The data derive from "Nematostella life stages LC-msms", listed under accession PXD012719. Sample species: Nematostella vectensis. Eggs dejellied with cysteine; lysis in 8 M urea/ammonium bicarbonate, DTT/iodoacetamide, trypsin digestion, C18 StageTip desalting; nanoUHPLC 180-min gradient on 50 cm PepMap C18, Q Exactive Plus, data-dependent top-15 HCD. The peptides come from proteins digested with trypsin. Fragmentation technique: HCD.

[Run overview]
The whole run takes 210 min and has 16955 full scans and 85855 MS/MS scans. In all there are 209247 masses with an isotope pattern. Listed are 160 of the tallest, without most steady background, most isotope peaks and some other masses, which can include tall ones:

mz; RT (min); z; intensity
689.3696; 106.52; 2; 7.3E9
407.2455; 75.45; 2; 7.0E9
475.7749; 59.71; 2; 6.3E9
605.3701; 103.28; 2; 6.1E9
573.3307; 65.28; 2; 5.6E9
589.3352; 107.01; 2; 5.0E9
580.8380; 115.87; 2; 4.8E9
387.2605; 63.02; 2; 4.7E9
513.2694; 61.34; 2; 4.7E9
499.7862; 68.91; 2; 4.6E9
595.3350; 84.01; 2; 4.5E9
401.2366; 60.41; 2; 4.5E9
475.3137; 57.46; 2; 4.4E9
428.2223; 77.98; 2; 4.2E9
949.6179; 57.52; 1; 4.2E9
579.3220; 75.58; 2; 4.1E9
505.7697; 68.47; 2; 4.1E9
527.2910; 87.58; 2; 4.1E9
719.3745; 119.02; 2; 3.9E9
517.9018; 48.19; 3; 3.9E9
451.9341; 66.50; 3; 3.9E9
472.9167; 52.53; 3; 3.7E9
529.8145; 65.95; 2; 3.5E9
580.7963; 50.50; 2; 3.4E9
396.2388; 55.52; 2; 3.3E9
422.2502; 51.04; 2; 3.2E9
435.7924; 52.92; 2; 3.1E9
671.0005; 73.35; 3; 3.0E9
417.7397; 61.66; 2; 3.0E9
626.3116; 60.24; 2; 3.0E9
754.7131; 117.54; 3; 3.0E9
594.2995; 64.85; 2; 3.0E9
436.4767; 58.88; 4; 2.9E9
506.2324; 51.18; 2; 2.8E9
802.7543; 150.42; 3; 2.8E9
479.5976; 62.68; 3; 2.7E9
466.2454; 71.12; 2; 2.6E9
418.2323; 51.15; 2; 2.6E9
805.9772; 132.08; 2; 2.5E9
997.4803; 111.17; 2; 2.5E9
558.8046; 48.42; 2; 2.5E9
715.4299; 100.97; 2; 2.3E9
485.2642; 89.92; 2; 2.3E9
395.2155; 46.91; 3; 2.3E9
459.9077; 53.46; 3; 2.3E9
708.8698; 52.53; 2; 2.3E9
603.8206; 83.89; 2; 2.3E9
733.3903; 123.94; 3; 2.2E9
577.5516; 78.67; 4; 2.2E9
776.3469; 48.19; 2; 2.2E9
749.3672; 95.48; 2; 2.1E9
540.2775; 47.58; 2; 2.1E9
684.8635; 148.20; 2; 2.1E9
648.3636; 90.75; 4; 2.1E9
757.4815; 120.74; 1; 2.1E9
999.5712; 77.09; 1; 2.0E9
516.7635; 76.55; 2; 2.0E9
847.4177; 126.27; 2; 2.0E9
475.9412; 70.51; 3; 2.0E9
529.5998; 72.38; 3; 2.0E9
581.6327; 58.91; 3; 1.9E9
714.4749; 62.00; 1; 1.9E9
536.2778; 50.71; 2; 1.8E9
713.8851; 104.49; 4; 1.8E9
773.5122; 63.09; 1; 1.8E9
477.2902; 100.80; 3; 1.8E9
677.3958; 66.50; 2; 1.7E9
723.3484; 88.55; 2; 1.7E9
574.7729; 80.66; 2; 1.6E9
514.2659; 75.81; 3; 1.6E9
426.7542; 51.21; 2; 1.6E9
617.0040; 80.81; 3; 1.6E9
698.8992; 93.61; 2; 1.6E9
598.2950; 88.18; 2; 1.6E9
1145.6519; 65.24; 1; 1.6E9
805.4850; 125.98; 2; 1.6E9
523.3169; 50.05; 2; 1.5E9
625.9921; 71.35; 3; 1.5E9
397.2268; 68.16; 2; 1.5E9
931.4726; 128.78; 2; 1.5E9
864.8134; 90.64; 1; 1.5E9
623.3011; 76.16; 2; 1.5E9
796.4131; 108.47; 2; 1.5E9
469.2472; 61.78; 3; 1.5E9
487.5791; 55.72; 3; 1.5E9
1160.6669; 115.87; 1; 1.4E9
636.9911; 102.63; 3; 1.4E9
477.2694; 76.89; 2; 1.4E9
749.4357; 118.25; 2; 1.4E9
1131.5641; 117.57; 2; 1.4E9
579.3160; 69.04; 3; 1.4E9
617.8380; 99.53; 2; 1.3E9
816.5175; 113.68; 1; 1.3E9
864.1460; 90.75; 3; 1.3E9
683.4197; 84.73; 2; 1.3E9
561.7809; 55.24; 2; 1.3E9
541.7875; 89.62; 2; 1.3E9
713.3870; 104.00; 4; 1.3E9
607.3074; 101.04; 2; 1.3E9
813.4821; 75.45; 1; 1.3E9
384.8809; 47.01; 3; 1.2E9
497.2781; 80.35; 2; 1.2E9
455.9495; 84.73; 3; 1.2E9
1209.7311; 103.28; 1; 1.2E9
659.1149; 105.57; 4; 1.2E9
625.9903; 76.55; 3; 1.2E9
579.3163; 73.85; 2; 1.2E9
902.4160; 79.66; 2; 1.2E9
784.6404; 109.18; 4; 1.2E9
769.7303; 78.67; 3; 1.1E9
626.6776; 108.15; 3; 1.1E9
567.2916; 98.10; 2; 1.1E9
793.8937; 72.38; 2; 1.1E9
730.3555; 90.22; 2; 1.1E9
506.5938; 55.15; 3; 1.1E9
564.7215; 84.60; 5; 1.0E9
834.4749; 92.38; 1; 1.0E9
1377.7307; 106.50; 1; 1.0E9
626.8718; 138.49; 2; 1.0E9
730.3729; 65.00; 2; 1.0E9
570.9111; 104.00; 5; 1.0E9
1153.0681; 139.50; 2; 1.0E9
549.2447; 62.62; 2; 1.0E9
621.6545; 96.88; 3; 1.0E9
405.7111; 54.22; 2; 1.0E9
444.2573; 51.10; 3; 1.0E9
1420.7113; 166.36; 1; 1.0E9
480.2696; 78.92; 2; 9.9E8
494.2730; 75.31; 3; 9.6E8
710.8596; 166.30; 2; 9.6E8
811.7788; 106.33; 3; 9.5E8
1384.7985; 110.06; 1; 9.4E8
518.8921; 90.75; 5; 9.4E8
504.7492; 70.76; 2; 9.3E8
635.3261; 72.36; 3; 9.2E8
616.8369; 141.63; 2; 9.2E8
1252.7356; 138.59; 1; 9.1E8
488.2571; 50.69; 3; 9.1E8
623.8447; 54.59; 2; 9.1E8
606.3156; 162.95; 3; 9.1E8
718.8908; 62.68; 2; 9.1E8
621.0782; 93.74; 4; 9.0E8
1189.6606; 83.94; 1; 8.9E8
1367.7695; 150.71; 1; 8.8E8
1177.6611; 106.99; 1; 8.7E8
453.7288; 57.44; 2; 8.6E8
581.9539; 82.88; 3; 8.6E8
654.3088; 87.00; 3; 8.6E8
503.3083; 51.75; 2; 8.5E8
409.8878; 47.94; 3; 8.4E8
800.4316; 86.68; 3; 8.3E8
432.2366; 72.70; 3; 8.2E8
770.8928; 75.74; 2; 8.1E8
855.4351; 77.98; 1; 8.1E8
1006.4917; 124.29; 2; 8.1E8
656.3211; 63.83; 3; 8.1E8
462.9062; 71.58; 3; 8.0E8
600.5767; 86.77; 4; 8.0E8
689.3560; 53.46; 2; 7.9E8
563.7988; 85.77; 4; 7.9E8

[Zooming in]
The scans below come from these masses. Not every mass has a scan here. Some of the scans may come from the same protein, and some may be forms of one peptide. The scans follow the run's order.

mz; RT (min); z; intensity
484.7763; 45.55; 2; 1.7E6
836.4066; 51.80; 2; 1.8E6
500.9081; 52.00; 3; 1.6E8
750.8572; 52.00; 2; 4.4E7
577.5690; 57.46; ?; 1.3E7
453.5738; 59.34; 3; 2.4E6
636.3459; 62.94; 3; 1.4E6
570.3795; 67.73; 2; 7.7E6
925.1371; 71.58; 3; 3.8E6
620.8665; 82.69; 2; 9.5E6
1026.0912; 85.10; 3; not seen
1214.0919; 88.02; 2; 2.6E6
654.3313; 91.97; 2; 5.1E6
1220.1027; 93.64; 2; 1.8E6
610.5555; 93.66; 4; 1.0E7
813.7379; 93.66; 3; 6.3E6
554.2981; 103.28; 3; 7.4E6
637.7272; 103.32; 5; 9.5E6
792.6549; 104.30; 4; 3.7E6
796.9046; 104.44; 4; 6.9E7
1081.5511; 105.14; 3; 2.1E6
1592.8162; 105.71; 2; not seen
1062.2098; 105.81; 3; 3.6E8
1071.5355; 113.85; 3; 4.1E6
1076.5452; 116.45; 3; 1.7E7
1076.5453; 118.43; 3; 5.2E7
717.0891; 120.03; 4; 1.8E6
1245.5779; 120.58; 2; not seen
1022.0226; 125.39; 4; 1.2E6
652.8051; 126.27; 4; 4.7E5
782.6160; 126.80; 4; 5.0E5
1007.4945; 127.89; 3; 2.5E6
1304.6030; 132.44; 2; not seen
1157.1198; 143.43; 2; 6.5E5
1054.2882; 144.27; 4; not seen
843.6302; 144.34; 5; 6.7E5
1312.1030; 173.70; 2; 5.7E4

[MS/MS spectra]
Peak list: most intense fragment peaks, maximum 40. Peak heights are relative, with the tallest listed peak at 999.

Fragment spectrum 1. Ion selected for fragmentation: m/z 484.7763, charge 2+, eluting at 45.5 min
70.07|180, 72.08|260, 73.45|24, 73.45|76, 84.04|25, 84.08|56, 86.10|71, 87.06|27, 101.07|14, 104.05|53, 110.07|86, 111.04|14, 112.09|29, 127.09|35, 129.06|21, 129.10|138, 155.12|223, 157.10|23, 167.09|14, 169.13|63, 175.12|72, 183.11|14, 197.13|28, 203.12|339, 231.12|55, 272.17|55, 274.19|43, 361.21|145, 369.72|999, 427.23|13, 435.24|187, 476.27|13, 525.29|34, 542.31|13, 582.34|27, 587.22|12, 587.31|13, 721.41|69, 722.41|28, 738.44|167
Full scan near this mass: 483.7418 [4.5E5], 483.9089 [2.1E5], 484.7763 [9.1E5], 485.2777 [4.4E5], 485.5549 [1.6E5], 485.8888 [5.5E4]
Peak annotations: 369.72 = y6++, 203.12 = a2, 72.08 = immonium V, 435.24 = y7++, 70.07 = immonium P, 738.44 = y6, 361.21 = y6-NH3++, 175.12 = y1, 721.41 = y6-NH3, 169.13 = int(PV-CO), 272.17 = y2, 231.12 = b2, 104.05 = immonium M, 525.29 = y4-NH3, 112.09 = immonium R-NH3, 197.13 = int(PV), 87.06 = immonium N, 542.31 = y4, 427.23 = b4
ID: VMPVNRPR
ID confidence: almost certain, 99%
Source protein: 60S ribosomal protein L32 (NEMVEDRAFT_v1g240738, A7RU93)

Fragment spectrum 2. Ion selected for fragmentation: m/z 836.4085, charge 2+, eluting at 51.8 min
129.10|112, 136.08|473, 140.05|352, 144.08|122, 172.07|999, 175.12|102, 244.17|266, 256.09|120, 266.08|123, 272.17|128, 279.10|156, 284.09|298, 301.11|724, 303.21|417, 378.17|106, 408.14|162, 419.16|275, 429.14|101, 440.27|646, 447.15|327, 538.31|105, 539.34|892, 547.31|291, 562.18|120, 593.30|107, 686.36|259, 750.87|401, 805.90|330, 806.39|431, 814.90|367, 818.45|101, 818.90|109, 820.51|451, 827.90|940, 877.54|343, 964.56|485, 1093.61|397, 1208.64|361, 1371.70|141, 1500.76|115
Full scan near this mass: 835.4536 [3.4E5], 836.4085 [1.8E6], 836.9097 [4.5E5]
Peak annotations: 172.07 = b1, 827.90 = p-NH3++, 539.34 = y4, 301.11 = b2, 440.27 = y3, 964.56 = y9, 136.08 = immonium Y, 820.51 = y7, 303.21 = y2, 750.87 = y13++, 1093.61 = y10, 1208.64 = y11, 877.54 = y8, 447.15 = b3-NH3, 284.09 = b2-NH3, 547.31 = y10++, 686.36 = y12++, 408.14 = int(EYD), 279.10 = int(YD), 1371.70 = y12, 144.08 = a1, 562.18 = b4-NH3, 1500.76 = y13, 129.10 = y1-H2O, 538.31 = y10-H2O++
ID: [Carbamyl]-QEYDESGPAIVHRK
ID confidence: more likely than not, 65%
Not ruled out: another sequence or form [less likely, 35%]
Source protein: a variant or close relative of Actin (NEMVEDRAFT_v1g169611, A7SEB1), if the peptide is right

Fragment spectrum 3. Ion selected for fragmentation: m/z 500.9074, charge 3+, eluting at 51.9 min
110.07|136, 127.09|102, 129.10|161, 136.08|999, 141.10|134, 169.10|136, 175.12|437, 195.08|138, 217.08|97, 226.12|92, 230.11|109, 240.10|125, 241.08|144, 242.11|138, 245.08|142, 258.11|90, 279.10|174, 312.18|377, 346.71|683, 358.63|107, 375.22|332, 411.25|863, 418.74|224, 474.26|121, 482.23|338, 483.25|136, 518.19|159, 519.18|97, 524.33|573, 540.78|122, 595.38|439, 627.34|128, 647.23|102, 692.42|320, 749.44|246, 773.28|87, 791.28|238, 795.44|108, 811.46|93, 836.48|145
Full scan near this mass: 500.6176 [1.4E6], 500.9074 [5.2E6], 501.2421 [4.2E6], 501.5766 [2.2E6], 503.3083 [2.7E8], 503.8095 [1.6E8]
Peak annotations: 136.08 = immonium Y, 411.25 = y3, 346.71 = y6++, 524.33 = y4, 175.12 = y1, 312.18 = y2, 375.22 = y7++, 692.42 = y6, 749.44 = y7, 791.28 = b7-H2O, 418.74 = y8++, 279.10 = int(YD), 518.19 = b4-H2O, 836.48 = y8, 241.08 = b2-NH3, 245.08 = int(DE), 242.11 = int(SGP), 110.07 = immonium H, 169.10 = int(PA), 141.10 = int(PA-CO), 240.10 = b2-H2O, 540.78 = y10++, 474.26 = y9-H2O++, 230.11 = a2, 647.23 = b5-H2O, 519.18 = b4-NH3, 217.08 = int(ES), 226.12 = int(GPA), 258.11 = b2
ID: QEYDESGPAIVHR
ID confidence: almost certain, 99%
Source protein: a variant or close relative of Actin (NEMVEDRAFT_v1g169611, A7SEB1)

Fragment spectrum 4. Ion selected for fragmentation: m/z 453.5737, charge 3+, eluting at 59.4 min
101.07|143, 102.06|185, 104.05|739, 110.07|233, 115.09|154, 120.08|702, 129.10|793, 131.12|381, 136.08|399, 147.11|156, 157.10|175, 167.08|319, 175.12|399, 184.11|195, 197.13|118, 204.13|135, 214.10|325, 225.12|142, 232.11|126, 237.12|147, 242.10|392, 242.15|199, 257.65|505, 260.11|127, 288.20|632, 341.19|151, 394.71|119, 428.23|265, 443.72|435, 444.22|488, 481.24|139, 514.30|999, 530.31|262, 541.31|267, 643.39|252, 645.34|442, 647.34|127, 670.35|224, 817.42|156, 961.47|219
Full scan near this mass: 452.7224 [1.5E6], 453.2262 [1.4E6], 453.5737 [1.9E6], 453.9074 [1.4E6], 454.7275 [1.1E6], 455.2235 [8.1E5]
Peak annotations: 129.10 = y1-H2O, 120.08 = immonium F, 444.22 = y8-NH3++, 541.31 = y5, 428.23 = y4, 110.07 = immonium H, 670.35 = y6, 961.47 = y9, 242.15 = b2, 102.06 = immonium E, 817.42 = y7, 147.11 = y1, 341.19 = y3, 101.07 = immonium Q, 225.12 = b2-NH3, 481.24 = y9++, 204.13 = y2
ID: LQGVGSFEISHGK
ID confidence: almost certain, 99%
Source protein: Eukaryotic translation initiation factor 2A (NEMVEDRAFT_v1g243561, A7S8G4)

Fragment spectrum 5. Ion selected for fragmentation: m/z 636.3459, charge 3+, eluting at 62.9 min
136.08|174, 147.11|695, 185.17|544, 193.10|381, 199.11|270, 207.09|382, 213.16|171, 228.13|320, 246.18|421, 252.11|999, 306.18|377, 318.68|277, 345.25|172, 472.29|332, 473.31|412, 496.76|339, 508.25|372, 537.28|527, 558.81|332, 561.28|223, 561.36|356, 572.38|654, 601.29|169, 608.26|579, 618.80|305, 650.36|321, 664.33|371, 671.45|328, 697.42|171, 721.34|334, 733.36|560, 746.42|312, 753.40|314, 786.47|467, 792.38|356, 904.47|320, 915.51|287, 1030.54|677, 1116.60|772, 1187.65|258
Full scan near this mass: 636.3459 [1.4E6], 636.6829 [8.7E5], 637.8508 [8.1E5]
Peak annotations: 147.11 = y1, 1030.54 = y9, 572.38 = y5, 537.28 = b5, 786.47 = y7, 246.18 = y2, 473.31 = y4, 496.76 = b9++, 671.45 = y6, 904.47 = y16++, 618.80 = b11++, 915.51 = y8, 318.68 = b6++, 561.28 = b10++, 345.25 = y3
ID: VGKDHVLQDEDVVQVVK
ID confidence: almost certain, 99%
Source protein: Developmentally-regulated GTP-binding protein 1 (NEMVEDRAFT_v1g208563, A7S8U7)

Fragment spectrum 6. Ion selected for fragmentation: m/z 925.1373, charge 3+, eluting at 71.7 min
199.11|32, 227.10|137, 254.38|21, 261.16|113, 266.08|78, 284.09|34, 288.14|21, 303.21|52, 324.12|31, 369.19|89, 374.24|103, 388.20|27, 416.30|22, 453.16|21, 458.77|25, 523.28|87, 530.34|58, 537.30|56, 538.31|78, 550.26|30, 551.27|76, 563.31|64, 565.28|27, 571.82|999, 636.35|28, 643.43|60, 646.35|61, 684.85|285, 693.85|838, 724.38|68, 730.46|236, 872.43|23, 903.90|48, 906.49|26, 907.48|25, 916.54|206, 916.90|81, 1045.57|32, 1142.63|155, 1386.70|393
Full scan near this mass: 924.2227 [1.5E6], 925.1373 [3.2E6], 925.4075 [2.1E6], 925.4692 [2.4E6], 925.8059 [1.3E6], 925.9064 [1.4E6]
Peak annotations: no ion series assigned
ID: none found

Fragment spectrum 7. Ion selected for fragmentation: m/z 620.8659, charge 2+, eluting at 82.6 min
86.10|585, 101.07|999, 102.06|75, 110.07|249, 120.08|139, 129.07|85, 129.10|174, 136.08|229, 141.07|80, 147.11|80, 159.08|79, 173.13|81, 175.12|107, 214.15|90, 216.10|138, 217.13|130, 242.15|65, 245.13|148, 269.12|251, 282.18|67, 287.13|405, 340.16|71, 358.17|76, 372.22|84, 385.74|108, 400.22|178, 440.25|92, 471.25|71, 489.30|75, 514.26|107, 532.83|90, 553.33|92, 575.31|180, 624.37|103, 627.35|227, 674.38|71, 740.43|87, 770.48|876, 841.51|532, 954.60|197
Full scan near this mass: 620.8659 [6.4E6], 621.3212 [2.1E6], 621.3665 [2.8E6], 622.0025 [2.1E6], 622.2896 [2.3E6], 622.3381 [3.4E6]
Peak annotations: 101.07 = immonium Q, 770.48 = y8, 86.10 = immonium L/I, 841.51 = y9, 287.13 = b3, 269.12 = b3-H2O, 954.60 = y10, 400.22 = b4, 129.10 = y1-H2O, 216.10 = int(SQ), 385.74 = y8++, 440.25 = int(PALSA), 553.33 = int(PALSAL), 532.83 = y11-H2O++, 214.15 = int(QI-CO), 372.22 = a4, 141.07 = b2-H2O, 147.11 = y1, 159.08 = b2, 489.30 = y5, 471.25 = b5, 282.18 = int(IAP), 242.15 = int(QI)
ID: ASQIAPALSALAK
ID confidence: almost certain, 99%
Source protein: Uncharacterized protein (NEMVEDRAFT_v1g204606, A7RZU7)

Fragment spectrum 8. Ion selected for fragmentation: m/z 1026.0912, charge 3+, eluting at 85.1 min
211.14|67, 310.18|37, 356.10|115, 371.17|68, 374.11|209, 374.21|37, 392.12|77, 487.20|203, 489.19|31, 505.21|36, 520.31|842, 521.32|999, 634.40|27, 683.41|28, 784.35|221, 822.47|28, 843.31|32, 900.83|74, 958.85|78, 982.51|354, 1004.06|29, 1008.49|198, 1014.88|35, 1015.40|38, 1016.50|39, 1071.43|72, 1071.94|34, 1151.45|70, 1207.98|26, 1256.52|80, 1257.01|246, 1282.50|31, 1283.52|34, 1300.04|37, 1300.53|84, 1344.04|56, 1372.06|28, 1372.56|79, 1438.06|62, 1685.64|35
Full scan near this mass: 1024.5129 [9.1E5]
Peak annotations: 1257.01 = y20++ iso1, 784.35 = y6, 1300.53 = y21++ iso1, 1256.52 = y20++, 1372.56 = y23++ iso1, 900.83 = y14++, 1071.43 = y17++, 1151.45 = y18++, 371.17 = b4-H2O, 1300.04 = y21++, 1014.88 = y16++, 1685.64 = y13, 843.31 = y13++, 1282.50 = y10, 1372.06 = y23++, 1207.98 = y19++
ID: SLMGSSPLC[Carbamidomethyl]LIDDC[Carbamidomethyl]QDC[Carbamidomethyl]SNHPC[Carbamidomethyl]QHSR as its M+2 isotope
ID confidence: highly likely, 90%
Source protein: Uncharacterized protein (NEMVEDRAFT_v1g204606, A7RZU7)

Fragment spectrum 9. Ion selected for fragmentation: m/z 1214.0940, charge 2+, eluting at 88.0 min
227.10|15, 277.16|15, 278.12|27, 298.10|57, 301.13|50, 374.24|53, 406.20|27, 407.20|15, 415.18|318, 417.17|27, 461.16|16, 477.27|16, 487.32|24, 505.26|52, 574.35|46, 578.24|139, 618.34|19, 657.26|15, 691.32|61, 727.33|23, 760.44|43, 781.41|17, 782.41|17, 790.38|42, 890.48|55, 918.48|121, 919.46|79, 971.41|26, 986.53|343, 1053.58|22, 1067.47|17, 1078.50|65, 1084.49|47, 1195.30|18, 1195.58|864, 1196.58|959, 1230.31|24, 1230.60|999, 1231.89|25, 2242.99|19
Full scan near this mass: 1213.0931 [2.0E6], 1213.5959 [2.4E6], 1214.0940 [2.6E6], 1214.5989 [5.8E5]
Peak annotations: no ion series assigned
ID: no reliable match

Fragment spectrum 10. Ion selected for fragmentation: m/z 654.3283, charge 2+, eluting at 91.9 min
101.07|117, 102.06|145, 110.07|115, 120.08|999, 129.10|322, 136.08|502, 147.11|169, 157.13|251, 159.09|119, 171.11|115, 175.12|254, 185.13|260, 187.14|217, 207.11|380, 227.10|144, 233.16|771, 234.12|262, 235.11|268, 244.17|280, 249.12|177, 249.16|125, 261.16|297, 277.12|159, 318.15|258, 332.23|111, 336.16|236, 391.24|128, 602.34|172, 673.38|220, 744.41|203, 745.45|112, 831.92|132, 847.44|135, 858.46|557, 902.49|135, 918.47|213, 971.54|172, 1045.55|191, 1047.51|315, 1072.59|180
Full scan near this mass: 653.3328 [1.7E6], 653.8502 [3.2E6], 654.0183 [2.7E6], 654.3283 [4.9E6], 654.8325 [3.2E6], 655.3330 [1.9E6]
Peak annotations: 120.08 = immonium F, 233.16 = a2, 129.10 = y1-H2O, 1047.51 = y9, 261.16 = b2, 244.17 = y2, 918.47 = y8, 147.11 = y1, 102.06 = immonium E, 847.44 = y7, 391.24 = y3
ID: IFEANLNDFPK
ID confidence: highly likely, 90%
Source protein: Uncharacterized protein (NEMVEDRAFT_v1g204606, A7RZU7)

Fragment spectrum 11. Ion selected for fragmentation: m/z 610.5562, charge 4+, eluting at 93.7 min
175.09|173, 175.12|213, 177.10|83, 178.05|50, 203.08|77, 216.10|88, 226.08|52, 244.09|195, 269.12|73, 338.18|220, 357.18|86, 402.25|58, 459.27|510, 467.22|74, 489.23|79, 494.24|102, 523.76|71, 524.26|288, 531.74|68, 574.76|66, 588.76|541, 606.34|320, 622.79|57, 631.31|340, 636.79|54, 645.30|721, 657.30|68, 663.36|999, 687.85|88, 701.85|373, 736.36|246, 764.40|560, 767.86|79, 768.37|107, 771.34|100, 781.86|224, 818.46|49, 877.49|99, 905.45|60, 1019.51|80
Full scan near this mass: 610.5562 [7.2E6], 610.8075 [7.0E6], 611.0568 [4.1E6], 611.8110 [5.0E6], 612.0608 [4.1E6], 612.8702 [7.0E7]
Peak annotations: 663.36 = y6, 645.30 = b11++, 764.40 = y7, 588.76 = b10++, 459.27 = y4, 701.85 = b12++, 606.34 = y5, 781.86 = b13++, 175.12 = y1, 244.09 = b2, 494.24 = b4, 771.34 = b6, 877.49 = y8, 216.10 = a2, 357.18 = b3, 1019.51 = y9-H2O, 531.74 = b9++, 657.30 = b5, 402.25 = y3, 636.79 = b11-NH3++, 226.08 = b2-H2O
ID: NEIHYNPHGNILC[Carbamidomethyl]LTGFGNLR
ID confidence: almost certain, 99%
Source protein: Eukaryotic translation initiation factor 2A (NEMVEDRAFT_v1g243561, A7S8G4)

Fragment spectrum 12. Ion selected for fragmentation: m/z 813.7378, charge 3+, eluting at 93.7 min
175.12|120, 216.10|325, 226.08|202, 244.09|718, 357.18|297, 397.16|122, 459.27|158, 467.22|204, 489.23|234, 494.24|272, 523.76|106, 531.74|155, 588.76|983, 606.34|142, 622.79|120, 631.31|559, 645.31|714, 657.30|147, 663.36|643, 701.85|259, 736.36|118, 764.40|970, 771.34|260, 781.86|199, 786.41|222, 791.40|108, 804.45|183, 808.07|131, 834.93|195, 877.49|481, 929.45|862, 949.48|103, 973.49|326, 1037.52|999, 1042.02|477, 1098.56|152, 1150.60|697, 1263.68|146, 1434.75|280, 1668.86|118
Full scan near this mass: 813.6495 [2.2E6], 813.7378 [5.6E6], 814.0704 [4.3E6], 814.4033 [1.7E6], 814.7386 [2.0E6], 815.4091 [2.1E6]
Same neutral mass as scan 11, at another charge and at about the same time. Recurring here: that scan's b12++, b13++, y1, y4, y5, y6, y7 and y8.
Peak annotations: 1037.52 = y9, 588.76 = b10++, 764.40 = y7, 244.09 = b2, 645.31 = b11++, 1150.60 = y10, 663.36 = y6, 877.49 = y8, 1042.02 = y18++, 973.49 = y17++, 216.10 = a2, 357.18 = b3, 1434.75 = y13, 494.24 = b4, 771.34 = b6, 701.85 = b12++, 786.41 = y14++, 226.08 = b2-H2O, 781.86 = b13++, 834.93 = y15++, 459.27 = y4, 531.74 = b9++, 1098.56 = y19++, 657.30 = b5, 1263.68 = y11, 606.34 = y5, 808.07 = p-NH3+++, 175.12 = y1, 1668.86 = y15
ID: NEIHYNPHGNILC[Carbamidomethyl]LTGFGNLR
ID confidence: almost certain, 99%
Source protein: Eukaryotic translation initiation factor 2A (NEMVEDRAFT_v1g243561, A7S8G4)

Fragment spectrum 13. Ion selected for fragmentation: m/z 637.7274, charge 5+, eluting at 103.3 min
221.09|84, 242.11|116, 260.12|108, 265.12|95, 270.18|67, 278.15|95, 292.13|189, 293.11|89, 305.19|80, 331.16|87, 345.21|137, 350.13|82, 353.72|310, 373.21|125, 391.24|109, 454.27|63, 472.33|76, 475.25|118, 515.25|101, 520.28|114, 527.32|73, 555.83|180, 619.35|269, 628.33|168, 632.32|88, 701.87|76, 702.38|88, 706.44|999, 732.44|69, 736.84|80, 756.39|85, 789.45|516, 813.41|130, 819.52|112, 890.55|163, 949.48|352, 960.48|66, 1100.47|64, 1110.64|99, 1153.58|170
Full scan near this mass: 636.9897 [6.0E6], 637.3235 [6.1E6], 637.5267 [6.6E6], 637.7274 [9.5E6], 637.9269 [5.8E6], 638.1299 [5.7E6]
Peak annotations: 706.44 = y6, 353.72 = y6++, 292.13 = int(GYA), 555.83 = y10++, 890.55 = y8, 345.21 = y6-NH3++, 373.21 = b4, 242.11 = b3-H2O, 819.52 = y7, 260.12 = b3, 1110.64 = y10, 265.12 = int(YE-CO), 293.11 = int(YE), 702.38 = y12++ iso1, 221.09 = int(GY), 350.13 = int(YEG), 736.84 = b15++, 305.19 = y5++, 701.87 = y12++, 527.32 = y9++, 270.18 = int(GIV), 454.27 = b5-H2O
ID: TTGIVMDSGDGVTHTVPIYEGYALPHAILR as its M+1 isotope
ID confidence: more likely than not, 70%
Not ruled out: TTGVVFDSGDGVSHNVPIYEGYALPHAILR [less likely, 20%]
The fragments do not clearly separate these candidates.
Source protein: Actin (NEMVEDRAFT_v1g169611, A7SEB1), if the peptide is right

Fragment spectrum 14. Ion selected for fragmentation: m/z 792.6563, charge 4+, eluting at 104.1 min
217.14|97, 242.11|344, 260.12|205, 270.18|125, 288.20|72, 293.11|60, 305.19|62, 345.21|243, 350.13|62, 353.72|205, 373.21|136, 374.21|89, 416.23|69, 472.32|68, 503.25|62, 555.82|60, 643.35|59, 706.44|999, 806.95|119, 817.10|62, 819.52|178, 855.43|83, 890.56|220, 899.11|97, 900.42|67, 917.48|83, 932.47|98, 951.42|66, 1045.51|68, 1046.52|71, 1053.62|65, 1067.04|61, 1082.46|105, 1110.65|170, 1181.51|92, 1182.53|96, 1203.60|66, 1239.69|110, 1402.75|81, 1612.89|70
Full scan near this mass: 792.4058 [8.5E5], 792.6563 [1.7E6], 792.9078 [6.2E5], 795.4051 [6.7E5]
Peak annotations: 706.44 = y6, 242.11 = b3-H2O, 345.21 = y6-NH3++, 890.56 = y8, 260.12 = b3, 353.72 = y6++, 819.52 = y7, 1110.65 = y10, 806.95 = y14++, 1239.69 = y11, 374.21 = int(PIY), 1402.75 = y12, 288.20 = y2, 1612.89 = y14, 472.32 = y4, 1053.62 = y9, 305.19 = y5++, 350.13 = int(FDS), 503.25 = int(PIYE), 555.82 = y10++, 293.11 = int(YE)
ID: TTGVVFDSGDGVSHN[Ammonia-loss]VPIYEGYALPHAILR
ID confidence: less likely, 30%
Not ruled out: another sequence or form [more likely than not, 70%]
Source protein: a variant or close relative of Actin (NEMVEDRAFT_v1g169611, A7SEB1), if the peptide is right

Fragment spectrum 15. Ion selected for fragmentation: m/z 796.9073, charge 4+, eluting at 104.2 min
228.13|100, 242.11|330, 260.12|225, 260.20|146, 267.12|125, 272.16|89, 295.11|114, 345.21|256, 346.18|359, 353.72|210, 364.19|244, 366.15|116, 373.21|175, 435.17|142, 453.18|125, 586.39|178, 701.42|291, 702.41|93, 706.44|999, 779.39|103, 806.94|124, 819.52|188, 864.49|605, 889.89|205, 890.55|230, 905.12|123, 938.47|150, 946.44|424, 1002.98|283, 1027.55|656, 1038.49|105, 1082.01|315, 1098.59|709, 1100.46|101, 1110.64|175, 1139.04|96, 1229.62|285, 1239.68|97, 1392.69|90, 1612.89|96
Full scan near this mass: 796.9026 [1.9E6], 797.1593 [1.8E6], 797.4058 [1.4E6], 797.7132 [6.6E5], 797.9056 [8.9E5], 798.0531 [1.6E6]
Peak annotations: 706.44 = y6, 242.11 = b3-H2O, 345.21 = y6-NH3++, 890.55 = y8, 260.12 = b3, 353.72 = y6++, 819.52 = y7, 1110.64 = y10, 806.94 = y14++, 1239.68 = y11, 1139.04 = b22-H2O++, 1612.89 = y14
ID: TTGVVFDSGDGVSHNVPIYEGYALPHAILR
ID confidence: about even, 60%
Not ruled out: TTGIVMDSGDGVTHTVPIYEGYALPHAILR as its M+1 isotope [less likely, 25%]
The fragments do not clearly separate these candidates.
Source protein: a variant or close relative of Actin (NEMVEDRAFT_v1g169611, A7SEB1), if the peptide is right

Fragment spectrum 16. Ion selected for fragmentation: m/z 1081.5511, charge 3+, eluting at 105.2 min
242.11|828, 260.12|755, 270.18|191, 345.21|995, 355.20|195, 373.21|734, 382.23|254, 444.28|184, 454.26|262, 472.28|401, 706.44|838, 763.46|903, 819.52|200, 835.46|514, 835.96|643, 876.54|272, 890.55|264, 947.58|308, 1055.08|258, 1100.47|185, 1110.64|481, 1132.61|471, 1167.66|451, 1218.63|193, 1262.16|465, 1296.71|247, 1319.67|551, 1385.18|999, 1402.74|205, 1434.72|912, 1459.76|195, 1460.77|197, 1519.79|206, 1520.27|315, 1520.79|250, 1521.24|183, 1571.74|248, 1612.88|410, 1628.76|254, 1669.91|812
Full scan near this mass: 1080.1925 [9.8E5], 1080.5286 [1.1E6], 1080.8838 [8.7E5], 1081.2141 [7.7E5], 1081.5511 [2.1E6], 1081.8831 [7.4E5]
Peak annotations: 345.21 = a4, 763.46 = y6, 242.11 = b3-H2O, 1669.91 = y14, 260.12 = b3, 373.21 = b4, 835.96 = y14++ iso1, 835.46 = y14++, 1110.64 = y9, 1167.66 = y10, 472.28 = b5, 947.58 = y8, 876.54 = y7, 454.26 = b5-H2O, 382.23 = y6++, 1296.71 = y11, 1459.76 = y12, 355.20 = b4-H2O, 270.18 = int(GIV), 444.28 = a5
ID: TTGIVM[Oxidation]DSGDGVSHTVPIYEGYALPH[Carbamidomethyl]AILR
ID confidence: less likely, 35%
Not ruled out: another sequence or form [more likely than not, 65%]
Source protein: a variant or close relative of Actin (NEMVEDRAFT_v1g169611, A7SEB1), if the peptide is right

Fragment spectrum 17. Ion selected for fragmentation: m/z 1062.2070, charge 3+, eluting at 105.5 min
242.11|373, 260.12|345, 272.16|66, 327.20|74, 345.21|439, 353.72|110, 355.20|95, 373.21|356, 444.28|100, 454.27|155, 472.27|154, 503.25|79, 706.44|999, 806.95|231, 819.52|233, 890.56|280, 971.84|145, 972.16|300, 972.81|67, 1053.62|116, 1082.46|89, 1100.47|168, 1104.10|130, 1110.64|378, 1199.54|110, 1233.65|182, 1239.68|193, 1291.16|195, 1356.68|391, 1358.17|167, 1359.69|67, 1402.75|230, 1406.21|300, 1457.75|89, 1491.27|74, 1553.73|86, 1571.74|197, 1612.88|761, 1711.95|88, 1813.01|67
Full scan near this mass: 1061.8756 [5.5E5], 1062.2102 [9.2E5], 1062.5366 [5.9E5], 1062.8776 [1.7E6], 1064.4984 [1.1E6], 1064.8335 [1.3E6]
Peak annotations: 706.44 = y6, 1612.88 = y14, 345.21 = a4, 1110.64 = y10, 242.11 = b3-H2O, 373.21 = b4, 260.12 = b3, 1406.21 = y26++, 890.56 = y8, 819.52 = y7, 806.95 = y14++, 1402.75 = y12, 1571.74 = b16, 1291.16 = y24++, 1239.68 = y11, 1233.65 = y23++, 454.27 = b5-H2O, 472.27 = b5, 1104.10 = y20++, 1053.62 = y9, 353.72 = y6++, 444.28 = a5, 355.20 = b4-H2O, 1711.95 = y15, 1553.73 = b16-H2O, 503.25 = int(PIYE), 1491.27 = y28++, 1813.01 = y16, 272.16 = int(TGI)
ID: TTGIVMDSGDGVTHTVPIYEGYALPHAILR as its M+1 isotope
ID confidence: highly likely, 90%
Source protein: Actin (NEMVEDRAFT_v1g169611, A7SEB1)

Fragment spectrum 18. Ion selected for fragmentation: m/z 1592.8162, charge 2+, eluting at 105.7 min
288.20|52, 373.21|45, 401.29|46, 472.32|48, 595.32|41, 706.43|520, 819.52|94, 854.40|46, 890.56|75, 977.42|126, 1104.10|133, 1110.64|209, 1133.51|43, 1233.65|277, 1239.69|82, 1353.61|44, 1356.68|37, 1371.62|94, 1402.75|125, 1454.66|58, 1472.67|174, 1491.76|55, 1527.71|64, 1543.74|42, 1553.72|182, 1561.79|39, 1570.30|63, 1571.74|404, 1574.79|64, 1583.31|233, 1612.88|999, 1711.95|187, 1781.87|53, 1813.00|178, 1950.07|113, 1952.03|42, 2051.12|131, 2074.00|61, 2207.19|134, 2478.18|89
Peak annotations: 1612.88 = y14, 706.43 = y6, 1571.74 = b16, 1233.65 = y23++, 1583.31 = p-H2O++, 1110.64 = y10, 1711.95 = y15, 1553.72 = b16-H2O, 1813.00 = y16, 1472.67 = b15, 2207.19 = y20, 1104.10 = y20++, 2051.12 = y18, 977.42 = b10, 1402.75 = y12, 1950.07 = y17, 819.52 = y7, 1371.62 = b14, 2478.18 = b24, 1239.69 = y11, 890.56 = y8, 2074.00 = b20, 1454.66 = b15-H2O, 1781.87 = b18, 288.20 = y2, 472.32 = y4, 401.29 = y3, 373.21 = b4, 1353.61 = b14-H2O, 1133.51 = b12, 1543.74 = a16
ID: TTGIVMDSGDGVTHTVPIYEGYALPHAILR as its M+1 isotope
ID confidence: highly likely, 90%
Source protein: Actin (NEMVEDRAFT_v1g169611, A7SEB1)

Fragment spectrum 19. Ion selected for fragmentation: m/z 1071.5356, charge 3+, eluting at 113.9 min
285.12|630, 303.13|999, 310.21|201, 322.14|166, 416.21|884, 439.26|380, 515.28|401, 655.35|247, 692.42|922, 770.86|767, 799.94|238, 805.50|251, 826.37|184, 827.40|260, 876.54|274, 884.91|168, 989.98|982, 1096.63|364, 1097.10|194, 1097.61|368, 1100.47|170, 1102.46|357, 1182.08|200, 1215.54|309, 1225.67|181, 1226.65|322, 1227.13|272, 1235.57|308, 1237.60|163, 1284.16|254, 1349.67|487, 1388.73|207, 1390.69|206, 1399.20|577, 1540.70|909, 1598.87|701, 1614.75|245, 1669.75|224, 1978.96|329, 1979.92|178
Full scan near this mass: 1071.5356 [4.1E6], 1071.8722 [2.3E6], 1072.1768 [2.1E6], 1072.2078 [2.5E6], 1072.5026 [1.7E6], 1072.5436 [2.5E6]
Peak annotations: 303.13 = b3, 416.21 = b4, 285.12 = b3-H2O, 1399.20 = y26++, 1349.67 = y25++, 515.28 = b5, 1226.65 = y23++, 1284.16 = y24++, 1390.69 = y26-NH3++, 310.21 = int(VPI), 1097.10 = y20++
ID: [Carbamyl]-TTGIVMDSGDGVSHTVPIYEGYALPHAILR
ID confidence: about even, 40%
Not ruled out: another sequence or form [about even, 60%]
Source protein: a variant or close relative of Actin (NEMVEDRAFT_v1g169611, A7SEB1), if the peptide is right

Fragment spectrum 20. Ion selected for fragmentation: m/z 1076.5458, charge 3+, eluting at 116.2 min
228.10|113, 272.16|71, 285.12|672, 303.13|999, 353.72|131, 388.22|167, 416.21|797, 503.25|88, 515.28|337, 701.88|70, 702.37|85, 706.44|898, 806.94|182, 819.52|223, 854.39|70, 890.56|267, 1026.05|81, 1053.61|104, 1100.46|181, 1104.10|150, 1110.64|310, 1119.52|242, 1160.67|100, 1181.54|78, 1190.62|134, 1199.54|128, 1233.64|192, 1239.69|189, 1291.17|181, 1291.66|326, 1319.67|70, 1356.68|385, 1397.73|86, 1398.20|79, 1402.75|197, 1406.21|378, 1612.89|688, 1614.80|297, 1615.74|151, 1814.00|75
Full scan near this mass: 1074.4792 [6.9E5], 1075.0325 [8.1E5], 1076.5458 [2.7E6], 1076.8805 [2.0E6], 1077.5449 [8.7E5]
Peak annotations: 303.13 = b3, 706.44 = y6, 1612.89 = y14, 285.12 = b3-H2O, 1110.64 = y10, 890.56 = y8, 819.52 = y7, 1402.75 = y12, 1239.69 = y11, 806.94 = y14++, 1615.74 = b16, 353.72 = y6++, 228.10 = b2-H2O, 1053.61 = y9, 503.25 = int(PIYE), 702.37 = y12++ iso1, 701.88 = y12++
ID: [Carbamyl]-TTGVVFDSGDGVSHNVPIYEGYALPHAILR
ID confidence: about even, 40%
Not ruled out: another sequence or form [about even, 60%]
Source protein: a variant or close relative of Actin (NEMVEDRAFT_v1g169611, A7SEB1), if the peptide is right

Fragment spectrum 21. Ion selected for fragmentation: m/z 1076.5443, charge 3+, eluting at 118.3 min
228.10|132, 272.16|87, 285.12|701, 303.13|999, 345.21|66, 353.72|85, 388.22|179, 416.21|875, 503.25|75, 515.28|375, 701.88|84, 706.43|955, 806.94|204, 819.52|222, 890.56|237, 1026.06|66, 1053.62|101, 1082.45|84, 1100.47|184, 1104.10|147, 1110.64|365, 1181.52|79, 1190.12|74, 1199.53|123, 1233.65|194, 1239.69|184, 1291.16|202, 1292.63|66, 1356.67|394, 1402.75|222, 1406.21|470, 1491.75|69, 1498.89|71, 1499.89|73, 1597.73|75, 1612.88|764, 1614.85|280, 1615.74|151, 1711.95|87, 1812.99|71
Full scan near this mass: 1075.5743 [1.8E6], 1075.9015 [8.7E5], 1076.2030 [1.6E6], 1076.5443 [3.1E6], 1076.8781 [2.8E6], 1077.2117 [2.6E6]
Peak annotations: 303.13 = b3, 706.43 = y6, 1612.88 = y14, 285.12 = b3-H2O, 1110.64 = y10, 890.56 = y8, 819.52 = y7, 1402.75 = y12, 806.94 = y14++, 1239.69 = y11, 1615.74 = b16, 228.10 = b2-H2O, 1053.62 = y9, 1711.95 = y15, 353.72 = y6++, 701.88 = y12++, 503.25 = int(PIYE), 1597.73 = b16-H2O, 1491.75 = y28++
ID: [Carbamyl]-TTGVVFDSGDGVSHNVPIYEGYALPHAILR
ID confidence: about even, 40%
Not ruled out: another sequence or form [about even, 60%]
Source protein: a variant or close relative of Actin (NEMVEDRAFT_v1g169611, A7SEB1), if the peptide is right

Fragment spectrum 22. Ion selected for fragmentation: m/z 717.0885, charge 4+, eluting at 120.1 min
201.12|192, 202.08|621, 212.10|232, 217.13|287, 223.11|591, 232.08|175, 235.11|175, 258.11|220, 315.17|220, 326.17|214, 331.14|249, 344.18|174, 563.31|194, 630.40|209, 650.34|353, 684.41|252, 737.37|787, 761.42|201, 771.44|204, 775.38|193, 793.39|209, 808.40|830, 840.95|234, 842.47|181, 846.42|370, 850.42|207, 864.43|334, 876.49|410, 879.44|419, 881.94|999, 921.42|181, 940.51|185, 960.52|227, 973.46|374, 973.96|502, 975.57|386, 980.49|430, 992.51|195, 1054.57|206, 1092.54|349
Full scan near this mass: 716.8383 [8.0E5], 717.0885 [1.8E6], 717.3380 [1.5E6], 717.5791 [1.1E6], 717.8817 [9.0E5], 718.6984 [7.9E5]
Peak annotations: 808.40 = y8, 737.37 = y7, 980.49 = y10, 879.44 = y9, 846.42 = b7-H2O, 650.34 = y6, 1092.54 = b9, 864.43 = b7, 793.39 = b6, 563.31 = y5, 775.38 = b6-H2O
ID: EKLC[Carbamidomethyl]YVALDFEQEMETAASSSSLEK
ID confidence: about even, 60%
Not ruled out: EKLC[Carbamidomethyl]YVALDFEQEMQTAASSSSLEK as its M+1 isotope [less likely, 30%]
The fragments do not clearly separate these candidates.
Source protein: a variant or close relative of Actin (NEMVEDRAFT_v1g169611, A7SEB1), if the peptide is right

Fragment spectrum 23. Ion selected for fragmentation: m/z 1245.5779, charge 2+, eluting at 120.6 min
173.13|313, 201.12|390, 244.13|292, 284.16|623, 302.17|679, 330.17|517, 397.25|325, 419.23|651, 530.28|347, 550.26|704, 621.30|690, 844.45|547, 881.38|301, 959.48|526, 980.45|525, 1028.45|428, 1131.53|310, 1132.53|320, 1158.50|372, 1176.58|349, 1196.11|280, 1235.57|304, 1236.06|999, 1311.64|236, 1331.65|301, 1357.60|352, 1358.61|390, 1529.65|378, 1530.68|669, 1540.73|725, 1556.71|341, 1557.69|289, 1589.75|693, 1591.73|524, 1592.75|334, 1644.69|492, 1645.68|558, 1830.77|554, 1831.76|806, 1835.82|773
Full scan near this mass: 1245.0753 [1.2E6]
Peak annotations: 1236.06 = p-NH3++, 1831.76 = y16 iso1, 550.26 = y5, 1589.75 = b14-H2O, 621.30 = y6, 302.17 = b3, 419.23 = y4, 284.16 = b3-H2O, 1645.68 = y15 iso1, 1830.77 = y16, 844.45 = b7, 959.48 = b8, 330.17 = int(TLD), 1644.69 = y15, 1028.45 = y9, 201.12 = b2, 1358.61 = y12 iso1, 1529.65 = y14, 1357.60 = y12, 530.28 = b5, 397.25 = b4-H2O, 1132.53 = b10 iso1, 173.13 = a2, 1131.53 = b10, 1235.57 = p-H2O++, 1331.65 = b12, 881.38 = y8, 244.13 = int(DK)
ID: SLTLDKWDGDTVEFMEAMGNTK as its M+2 isotope
ID confidence: almost certain, 99%
Source protein: Uncharacterized protein (NEMVEDRAFT_v1g204606, A7RZU7)

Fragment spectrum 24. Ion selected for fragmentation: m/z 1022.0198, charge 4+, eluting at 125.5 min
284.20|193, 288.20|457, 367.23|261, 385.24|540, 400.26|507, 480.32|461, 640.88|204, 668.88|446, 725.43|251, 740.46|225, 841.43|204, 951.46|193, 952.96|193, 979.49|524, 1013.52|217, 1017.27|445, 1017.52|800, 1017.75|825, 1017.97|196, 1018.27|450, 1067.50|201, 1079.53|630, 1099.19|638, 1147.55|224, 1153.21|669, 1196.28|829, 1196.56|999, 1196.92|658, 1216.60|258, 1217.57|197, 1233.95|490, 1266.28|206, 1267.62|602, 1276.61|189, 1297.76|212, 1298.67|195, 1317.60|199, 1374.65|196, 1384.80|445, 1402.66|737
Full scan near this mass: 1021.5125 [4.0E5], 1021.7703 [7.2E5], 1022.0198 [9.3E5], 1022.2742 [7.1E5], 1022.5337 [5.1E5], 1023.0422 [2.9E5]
Peak annotations: 1017.52 = p-H2O++++, 1402.66 = y10, 1079.53 = y8, 385.24 = b4, 979.49 = y31++++, 480.32 = b5-H2O, 288.20 = y2, 367.23 = b4-H2O, 1216.60 = y9, 841.43 = y6, 1017.97 = y15++, 284.20 = b3, 951.46 = y14-H2O++
ID: GILTLKYPIEHGIVTNWDDM[Oxidation]EKIWHHTFYNELR
ID confidence: more likely than not, 75%
Not ruled out: GILSLRYPIEHGIVTNWDDMEKIWHHTFYNELR as its M+2 isotope [less likely, 15%]
The fragments do not clearly separate these candidates.
Source protein: Actin (NEMVEDRAFT_v1g169611, A7SEB1), if the peptide is right

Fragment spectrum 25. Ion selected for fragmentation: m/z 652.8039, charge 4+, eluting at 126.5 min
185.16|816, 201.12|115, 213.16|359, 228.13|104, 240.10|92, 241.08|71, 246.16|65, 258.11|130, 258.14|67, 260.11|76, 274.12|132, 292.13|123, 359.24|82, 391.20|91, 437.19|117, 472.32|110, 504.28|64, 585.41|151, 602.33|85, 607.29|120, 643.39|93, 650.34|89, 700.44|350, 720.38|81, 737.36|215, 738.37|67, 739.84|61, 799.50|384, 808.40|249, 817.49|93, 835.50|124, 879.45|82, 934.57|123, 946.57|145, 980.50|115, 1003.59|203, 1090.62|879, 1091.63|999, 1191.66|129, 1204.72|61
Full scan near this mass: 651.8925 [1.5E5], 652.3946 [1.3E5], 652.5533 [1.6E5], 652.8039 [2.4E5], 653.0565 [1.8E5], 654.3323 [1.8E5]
Peak annotations: 808.40 = y8, 737.36 = y7, 274.12 = b2, 607.29 = b5, 437.19 = b3, 980.50 = y10, 650.34 = y6, 879.45 = y9, 720.38 = b6, 258.14 = y2-H2O
ID: LC[Carbamidomethyl]YVALDFEQEMETAASSSSLEK
ID confidence: more likely than not, 70%
Not ruled out: LC[Carbamidomethyl]YVALDFEQEMQTAASSSSLEK as its M+1 isotope [less likely, 20%]
The fragments do not clearly separate these candidates.
Source protein: a variant or close relative of Actin (NEMVEDRAFT_v1g169611, A7SEB1), if the peptide is right
Likely co-fragmented peptide: VLSGFVDIILAR (2+, m/z 651.89): 213.16 = b2, 246.16 = y2, 359.24 = y3, 472.32 = y4, 504.28 = b5, 585.41 = y5, 700.44 = y6, 799.50 = y7, 946.57 = y8, 1003.59 = y9, 1090.62 = y10

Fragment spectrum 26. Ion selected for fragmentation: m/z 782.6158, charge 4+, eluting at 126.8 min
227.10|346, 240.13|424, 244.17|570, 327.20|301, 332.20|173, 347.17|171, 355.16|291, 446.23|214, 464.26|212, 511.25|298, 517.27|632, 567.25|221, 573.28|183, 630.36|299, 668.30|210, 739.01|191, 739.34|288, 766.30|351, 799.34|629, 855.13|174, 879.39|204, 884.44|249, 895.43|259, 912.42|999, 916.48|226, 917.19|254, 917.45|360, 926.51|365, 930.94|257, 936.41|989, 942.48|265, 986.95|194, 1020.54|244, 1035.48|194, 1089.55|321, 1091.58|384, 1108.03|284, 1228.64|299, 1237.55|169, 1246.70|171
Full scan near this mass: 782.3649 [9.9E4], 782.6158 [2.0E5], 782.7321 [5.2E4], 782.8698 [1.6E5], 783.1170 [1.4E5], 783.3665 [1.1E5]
Peak annotations: 912.42 = b9, 517.27 = y5, 799.34 = b8, 1091.58 = y10, 227.10 = int(PE), 1228.64 = y11, 630.36 = y6, 355.16 = int(PEQ), 1108.03 = y19++, 895.43 = y15++, 930.94 = y16++, 1020.54 = y9, 567.25 = b6, 446.23 = y4, 668.30 = b7, 739.01 = y19+++, 347.17 = y3
ID: DGSGHITMIPEQAEDMWHAYNLIAVGDR as its M+1 isotope
ID confidence: highly likely, 90%
Source protein: Protein pelota homolog (NEMVEDRAFT_v1g169895, A7SF30)

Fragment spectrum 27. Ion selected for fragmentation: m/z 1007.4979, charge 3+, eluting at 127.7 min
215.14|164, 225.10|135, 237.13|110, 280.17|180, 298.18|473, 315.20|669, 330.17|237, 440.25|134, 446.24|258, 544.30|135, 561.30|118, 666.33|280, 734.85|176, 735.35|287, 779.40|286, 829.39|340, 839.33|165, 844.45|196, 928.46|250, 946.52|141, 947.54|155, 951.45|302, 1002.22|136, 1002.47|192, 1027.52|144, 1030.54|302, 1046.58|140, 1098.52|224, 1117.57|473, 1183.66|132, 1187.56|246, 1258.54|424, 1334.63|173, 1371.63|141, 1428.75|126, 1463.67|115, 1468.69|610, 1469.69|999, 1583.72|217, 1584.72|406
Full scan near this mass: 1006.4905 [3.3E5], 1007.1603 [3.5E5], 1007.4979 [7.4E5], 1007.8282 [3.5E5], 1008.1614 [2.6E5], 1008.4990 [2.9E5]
Peak annotations: 315.20 = y3, 298.18 = y3-NH3, 1117.57 = b10, 829.39 = y7, 1030.54 = b9, 666.33 = y6, 446.24 = y4, 928.46 = y8, 1187.56 = y10, 844.45 = b8, 280.17 = b5++, 1334.63 = y11, 215.14 = int(TL), 1027.52 = y9, 440.25 = int(PTLQ), 1428.75 = b13, 1463.67 = y12
ID: KGPIYDVAWSPTLQEFC[Carbamidomethyl]VVYGYMPAK as its M+1 isotope
ID confidence: almost certain, 98%
Source protein: Eukaryotic translation initiation factor 2A (NEMVEDRAFT_v1g243561, A7S8G4)

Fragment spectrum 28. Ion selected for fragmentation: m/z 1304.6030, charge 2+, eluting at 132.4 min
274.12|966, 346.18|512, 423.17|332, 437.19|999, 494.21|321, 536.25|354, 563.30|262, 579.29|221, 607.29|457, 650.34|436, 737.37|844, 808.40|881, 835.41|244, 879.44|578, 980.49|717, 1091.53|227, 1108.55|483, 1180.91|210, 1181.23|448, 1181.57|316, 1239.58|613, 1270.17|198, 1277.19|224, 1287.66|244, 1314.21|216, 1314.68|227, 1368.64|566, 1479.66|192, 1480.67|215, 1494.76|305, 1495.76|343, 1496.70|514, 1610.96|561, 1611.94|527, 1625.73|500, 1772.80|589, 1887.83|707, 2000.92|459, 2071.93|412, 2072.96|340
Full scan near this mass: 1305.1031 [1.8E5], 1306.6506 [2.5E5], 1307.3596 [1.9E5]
Peak annotations: 437.19 = b3, 274.12 = b2, 808.40 = y8, 737.37 = y7, 980.49 = y10, 1887.83 = y17, 1239.58 = b10, 1772.80 = y16, 879.44 = y9, 1368.64 = y13, 1496.70 = y14, 1625.73 = y15, 1108.55 = y11, 2000.92 = y18, 607.29 = b5, 650.34 = y6, 2071.93 = y19, 536.25 = b4, 423.17 = int(C[Carbamidomethyl]YV), 494.21 = int(C[Carbamidomethyl]YVA), 563.30 = y5, 835.41 = b7, 1091.53 = y11-NH3, 579.29 = a5, 1480.67 = y14-NH3 iso1, 1479.66 = y14-NH3
ID: LC[Carbamidomethyl]YVALDFEQEMQTAASSSSLEK as its M+1 isotope
ID confidence: highly likely, 90%
Source protein: a variant or close relative of Actin (NEMVEDRAFT_v1g169611, A7SEB1)

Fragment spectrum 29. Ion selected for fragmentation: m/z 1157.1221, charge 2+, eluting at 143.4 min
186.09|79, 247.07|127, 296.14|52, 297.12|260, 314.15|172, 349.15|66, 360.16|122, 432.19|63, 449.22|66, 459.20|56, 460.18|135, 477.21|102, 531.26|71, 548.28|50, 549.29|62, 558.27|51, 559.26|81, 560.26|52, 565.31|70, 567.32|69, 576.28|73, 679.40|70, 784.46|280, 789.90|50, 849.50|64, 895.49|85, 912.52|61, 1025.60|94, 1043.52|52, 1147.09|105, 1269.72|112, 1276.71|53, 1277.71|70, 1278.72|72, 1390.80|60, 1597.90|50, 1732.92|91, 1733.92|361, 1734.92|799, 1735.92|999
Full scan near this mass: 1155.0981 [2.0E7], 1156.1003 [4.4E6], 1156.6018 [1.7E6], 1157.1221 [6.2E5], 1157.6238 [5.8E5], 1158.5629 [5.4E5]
Peak annotations: 784.46 = y7, 247.07 = b2, 360.16 = b3, 1269.72 = y11, 1025.60 = y9, 895.49 = y8-NH3, 912.52 = y8, 1043.52 = b9, 1597.90 = y14
ID: DMLLNQTNLLMLQPLQEVAK as its M+1 isotope
ID confidence: highly likely, 90%
Source protein: Uncharacterized protein (NEMVEDRAFT_v1g204606, A7RZU7)

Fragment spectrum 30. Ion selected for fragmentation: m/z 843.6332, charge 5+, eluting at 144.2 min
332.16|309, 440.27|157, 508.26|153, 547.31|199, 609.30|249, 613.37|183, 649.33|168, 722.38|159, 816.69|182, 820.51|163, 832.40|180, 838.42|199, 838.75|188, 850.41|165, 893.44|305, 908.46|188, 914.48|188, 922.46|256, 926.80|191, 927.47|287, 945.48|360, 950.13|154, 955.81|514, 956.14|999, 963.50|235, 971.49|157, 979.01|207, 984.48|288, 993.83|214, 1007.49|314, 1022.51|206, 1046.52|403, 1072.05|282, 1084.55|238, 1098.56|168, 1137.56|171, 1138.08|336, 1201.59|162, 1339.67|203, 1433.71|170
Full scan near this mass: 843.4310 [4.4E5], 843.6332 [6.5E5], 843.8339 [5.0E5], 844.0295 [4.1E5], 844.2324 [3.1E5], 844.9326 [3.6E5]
Peak annotations: 956.14 = y24+++ iso1, 955.81 = y24+++, 945.48 = b9-H2O, 332.16 = b3-H2O, 1072.05 = y18++, 922.46 = y16++, 963.50 = b9, 979.01 = y17++, 1022.51 = y26+++, 547.31 = y10++, 926.80 = y23+++, 832.40 = b8-H2O, 1137.56 = y19++, 649.33 = b5, 850.41 = b8, 820.51 = y7, 1201.59 = y20++, 440.27 = y3
ID: YSVWIGGSILASLSTFQQMWISKQEYDESGPAIVHRK as its M+2 isotope
ID confidence: highly likely, 85%
Not ruled out: another sequence or form [less likely, 15%]
Source protein: a variant or close relative of Actin (NEMVEDRAFT_v1g169611, A7SEB1)

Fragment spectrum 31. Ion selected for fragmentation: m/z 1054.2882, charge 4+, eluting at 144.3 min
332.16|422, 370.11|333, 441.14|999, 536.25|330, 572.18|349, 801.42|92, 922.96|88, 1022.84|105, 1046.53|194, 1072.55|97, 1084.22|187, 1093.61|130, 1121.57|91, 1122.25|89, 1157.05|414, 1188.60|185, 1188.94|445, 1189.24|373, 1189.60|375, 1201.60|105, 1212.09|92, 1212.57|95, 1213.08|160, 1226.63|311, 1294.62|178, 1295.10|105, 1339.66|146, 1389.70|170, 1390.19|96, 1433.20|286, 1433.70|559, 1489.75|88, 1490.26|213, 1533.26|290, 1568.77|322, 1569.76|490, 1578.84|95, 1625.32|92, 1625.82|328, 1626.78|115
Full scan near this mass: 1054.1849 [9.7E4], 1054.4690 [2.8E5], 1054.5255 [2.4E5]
Peak annotations: 1433.70 = y24++ iso1, 1188.94 = y32+++ iso1, 332.16 = b3-H2O, 536.25 = b4, 1625.82 = y28++ iso1, 1568.77 = y27++, 1533.26 = y26++, 1433.20 = y24++, 1490.26 = y25++ iso1, 1188.60 = y32+++, 1093.61 = y10, 1201.60 = y20++, 1625.32 = y28++, 1121.57 = y29+++, 1489.75 = y25++
ID: YSVWIGGSILASLSTFQQMWISKQEYDESGPAIVHRK as its M+2 isotope
ID confidence: highly likely, 90%
Source protein: a variant or close relative of Actin (NEMVEDRAFT_v1g169611, A7SEB1)

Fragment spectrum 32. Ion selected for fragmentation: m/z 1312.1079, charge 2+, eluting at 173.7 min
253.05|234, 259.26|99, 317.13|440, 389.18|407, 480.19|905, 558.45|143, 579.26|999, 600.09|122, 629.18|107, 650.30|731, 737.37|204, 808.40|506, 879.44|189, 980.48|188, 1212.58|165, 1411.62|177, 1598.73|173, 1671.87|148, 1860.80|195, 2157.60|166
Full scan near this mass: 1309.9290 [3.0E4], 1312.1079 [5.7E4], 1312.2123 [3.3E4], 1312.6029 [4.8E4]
Peak annotations: 579.26 = b4, 480.19 = b3, 650.30 = b5, 808.40 = y8, 317.13 = b2, 737.37 = y7, 1860.80 = y17, 879.44 = y9, 980.48 = y10, 1411.62 = b11, 1598.73 = y15, 1212.58 = y12
ID: [Carbamyl]-LC[Carbamidomethyl]YVALDFEQEMTTAASSSSLEK
ID confidence: highly likely, 90%
Source protein: a variant or close relative of Actin (NEMVEDRAFT_v1g169611, A7SEB1)

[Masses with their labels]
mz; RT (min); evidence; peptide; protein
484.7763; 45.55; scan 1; VMPVNRPR; 60S ribosomal protein L32 (A7RU93)
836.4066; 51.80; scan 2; [Carbamyl]-QEYDESGPAIVHRK (uncertain); a variant or close relative of Actin (A7SEB1), if the peptide is right
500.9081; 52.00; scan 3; QEYDESGPAIVHR; a variant or close relative of Actin (A7SEB1)
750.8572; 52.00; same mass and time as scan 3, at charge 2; QEYDESGPAIVHR; a variant or close relative of Actin (A7SEB1)
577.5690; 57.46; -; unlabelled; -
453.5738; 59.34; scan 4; LQGVGSFEISHGK; Eukaryotic translation initiation factor 2A (A7S8G4)
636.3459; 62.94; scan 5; VGKDHVLQDEDVVQVVK; Developmentally-regulated GTP-binding protein 1 (A7S8U7)
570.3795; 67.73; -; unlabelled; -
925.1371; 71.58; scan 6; unlabelled; -
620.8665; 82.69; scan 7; ASQIAPALSALAK; Uncharacterized protein (A7RZU7)
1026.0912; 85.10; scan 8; SLMGSSPLC[Carbamidomethyl]LIDDC[Carbamidomethyl]QDC[Carbamidomethyl]SNHPC[Carbamidomethyl]QHSR as its M+2 isotope; Uncharacterized protein (A7RZU7)
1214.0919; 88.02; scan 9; unlabelled; -
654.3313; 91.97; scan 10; IFEANLNDFPK; Uncharacterized protein (A7RZU7)
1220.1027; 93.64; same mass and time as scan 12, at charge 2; NEIHYNPHGNILC[Carbamidomethyl]LTGFGNLR; Eukaryotic translation initiation factor 2A (A7S8G4)
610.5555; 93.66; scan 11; NEIHYNPHGNILC[Carbamidomethyl]LTGFGNLR; Eukaryotic translation initiation factor 2A (A7S8G4)
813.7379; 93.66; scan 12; NEIHYNPHGNILC[Carbamidomethyl]LTGFGNLR; Eukaryotic translation initiation factor 2A (A7S8G4)
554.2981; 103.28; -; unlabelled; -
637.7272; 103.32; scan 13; TTGIVMDSGDGVTHTVPIYEGYALPHAILR as its M+1 isotope (uncertain); Actin (A7SEB1), if the peptide is right
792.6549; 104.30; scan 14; TTGVVFDSGDGVSHN[Ammonia-loss]VPIYEGYALPHAILR (only a guess); a variant or close relative of Actin (A7SEB1), if the peptide is right
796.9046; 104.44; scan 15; TTGVVFDSGDGVSHNVPIYEGYALPHAILR (uncertain); a variant or close relative of Actin (A7SEB1), if the peptide is right
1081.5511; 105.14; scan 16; TTGIVM[Oxidation]DSGDGVSHTVPIYEGYALPH[Carbamidomethyl]AILR (only a guess); a variant or close relative of Actin (A7SEB1), if the peptide is right
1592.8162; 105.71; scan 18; TTGIVMDSGDGVTHTVPIYEGYALPHAILR as its M+1 isotope; Actin (A7SEB1)
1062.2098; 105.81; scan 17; TTGIVMDSGDGVTHTVPIYEGYALPHAILR as its M+1 isotope; Actin (A7SEB1)
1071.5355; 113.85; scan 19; [Carbamyl]-TTGIVMDSGDGVSHTVPIYEGYALPHAILR (only a guess); a variant or close relative of Actin (A7SEB1), if the peptide is right
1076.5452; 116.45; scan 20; [Carbamyl]-TTGVVFDSGDGVSHNVPIYEGYALPHAILR (only a guess); a variant or close relative of Actin (A7SEB1), if the peptide is right
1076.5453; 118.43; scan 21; [Carbamyl]-TTGVVFDSGDGVSHNVPIYEGYALPHAILR (only a guess); a variant or close relative of Actin (A7SEB1), if the peptide is right
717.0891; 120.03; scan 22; EKLC[Carbamidomethyl]YVALDFEQEMETAASSSSLEK (uncertain); a variant or close relative of Actin (A7SEB1), if the peptide is right
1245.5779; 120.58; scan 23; SLTLDKWDGDTVEFMEAMGNTK as its M+2 isotope; Uncharacterized protein (A7RZU7)
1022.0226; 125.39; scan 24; GILTLKYPIEHGIVTNWDDM[Oxidation]EKIWHHTFYNELR (uncertain); Actin (A7SEB1), if the peptide is right
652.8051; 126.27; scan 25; LC[Carbamidomethyl]YVALDFEQEMETAASSSSLEK (uncertain); a variant or close relative of Actin (A7SEB1), if the peptide is right
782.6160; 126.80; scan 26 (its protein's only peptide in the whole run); DGSGHITMIPEQAEDMWHAYNLIAVGDR as its M+1 isotope; Protein pelota homolog (A7SF30) (rests on one peptide)
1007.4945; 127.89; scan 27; KGPIYDVAWSPTLQEFC[Carbamidomethyl]VVYGYMPAK as its M+1 isotope; Eukaryotic translation initiation factor 2A (A7S8G4)
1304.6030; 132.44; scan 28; LC[Carbamidomethyl]YVALDFEQEMQTAASSSSLEK as its M+1 isotope; a variant or close relative of Actin (A7SEB1)
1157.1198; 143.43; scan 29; DMLLNQTNLLMLQPLQEVAK as its M+1 isotope; Uncharacterized protein (A7RZU7)
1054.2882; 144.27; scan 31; YSVWIGGSILASLSTFQQMWISKQEYDESGPAIVHRK as its M+2 isotope; a variant or close relative of Actin (A7SEB1)
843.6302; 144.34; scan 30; YSVWIGGSILASLSTFQQMWISKQEYDESGPAIVHRK as its M+2 isotope; a variant or close relative of Actin (A7SEB1)
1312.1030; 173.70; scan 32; [Carbamyl]-LC[Carbamidomethyl]YVALDFEQEMTTAASSSSLEK; a variant or close relative of Actin (A7SEB1)

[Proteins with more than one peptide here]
- Scans 3, 17, 18, 28, 30, 31 and 32: 5 peptides of Actin (NEMVEDRAFT_v1g169611, A7SEB1) or of its close relatives. Scans 2, 13, 14, 15, 16, 19, 20, 21, 22, 24 and 25 may belong here too.
- Scans 4, 11, 12 and 27: 3 peptides of Eukaryotic translation initiation factor 2A (NEMVEDRAFT_v1g243561, A7S8G4). These scans cover residues 167-179, 273-298 and 318-338 of its 572 residues.
- Scans 7, 8, 10, 23 and 29: 5 peptides of Uncharacterized protein (NEMVEDRAFT_v1g204606, A7RZU7). These scans cover residues 37-49, 104-123, 563-584, 588-598 and 661-686 of its 717 residues.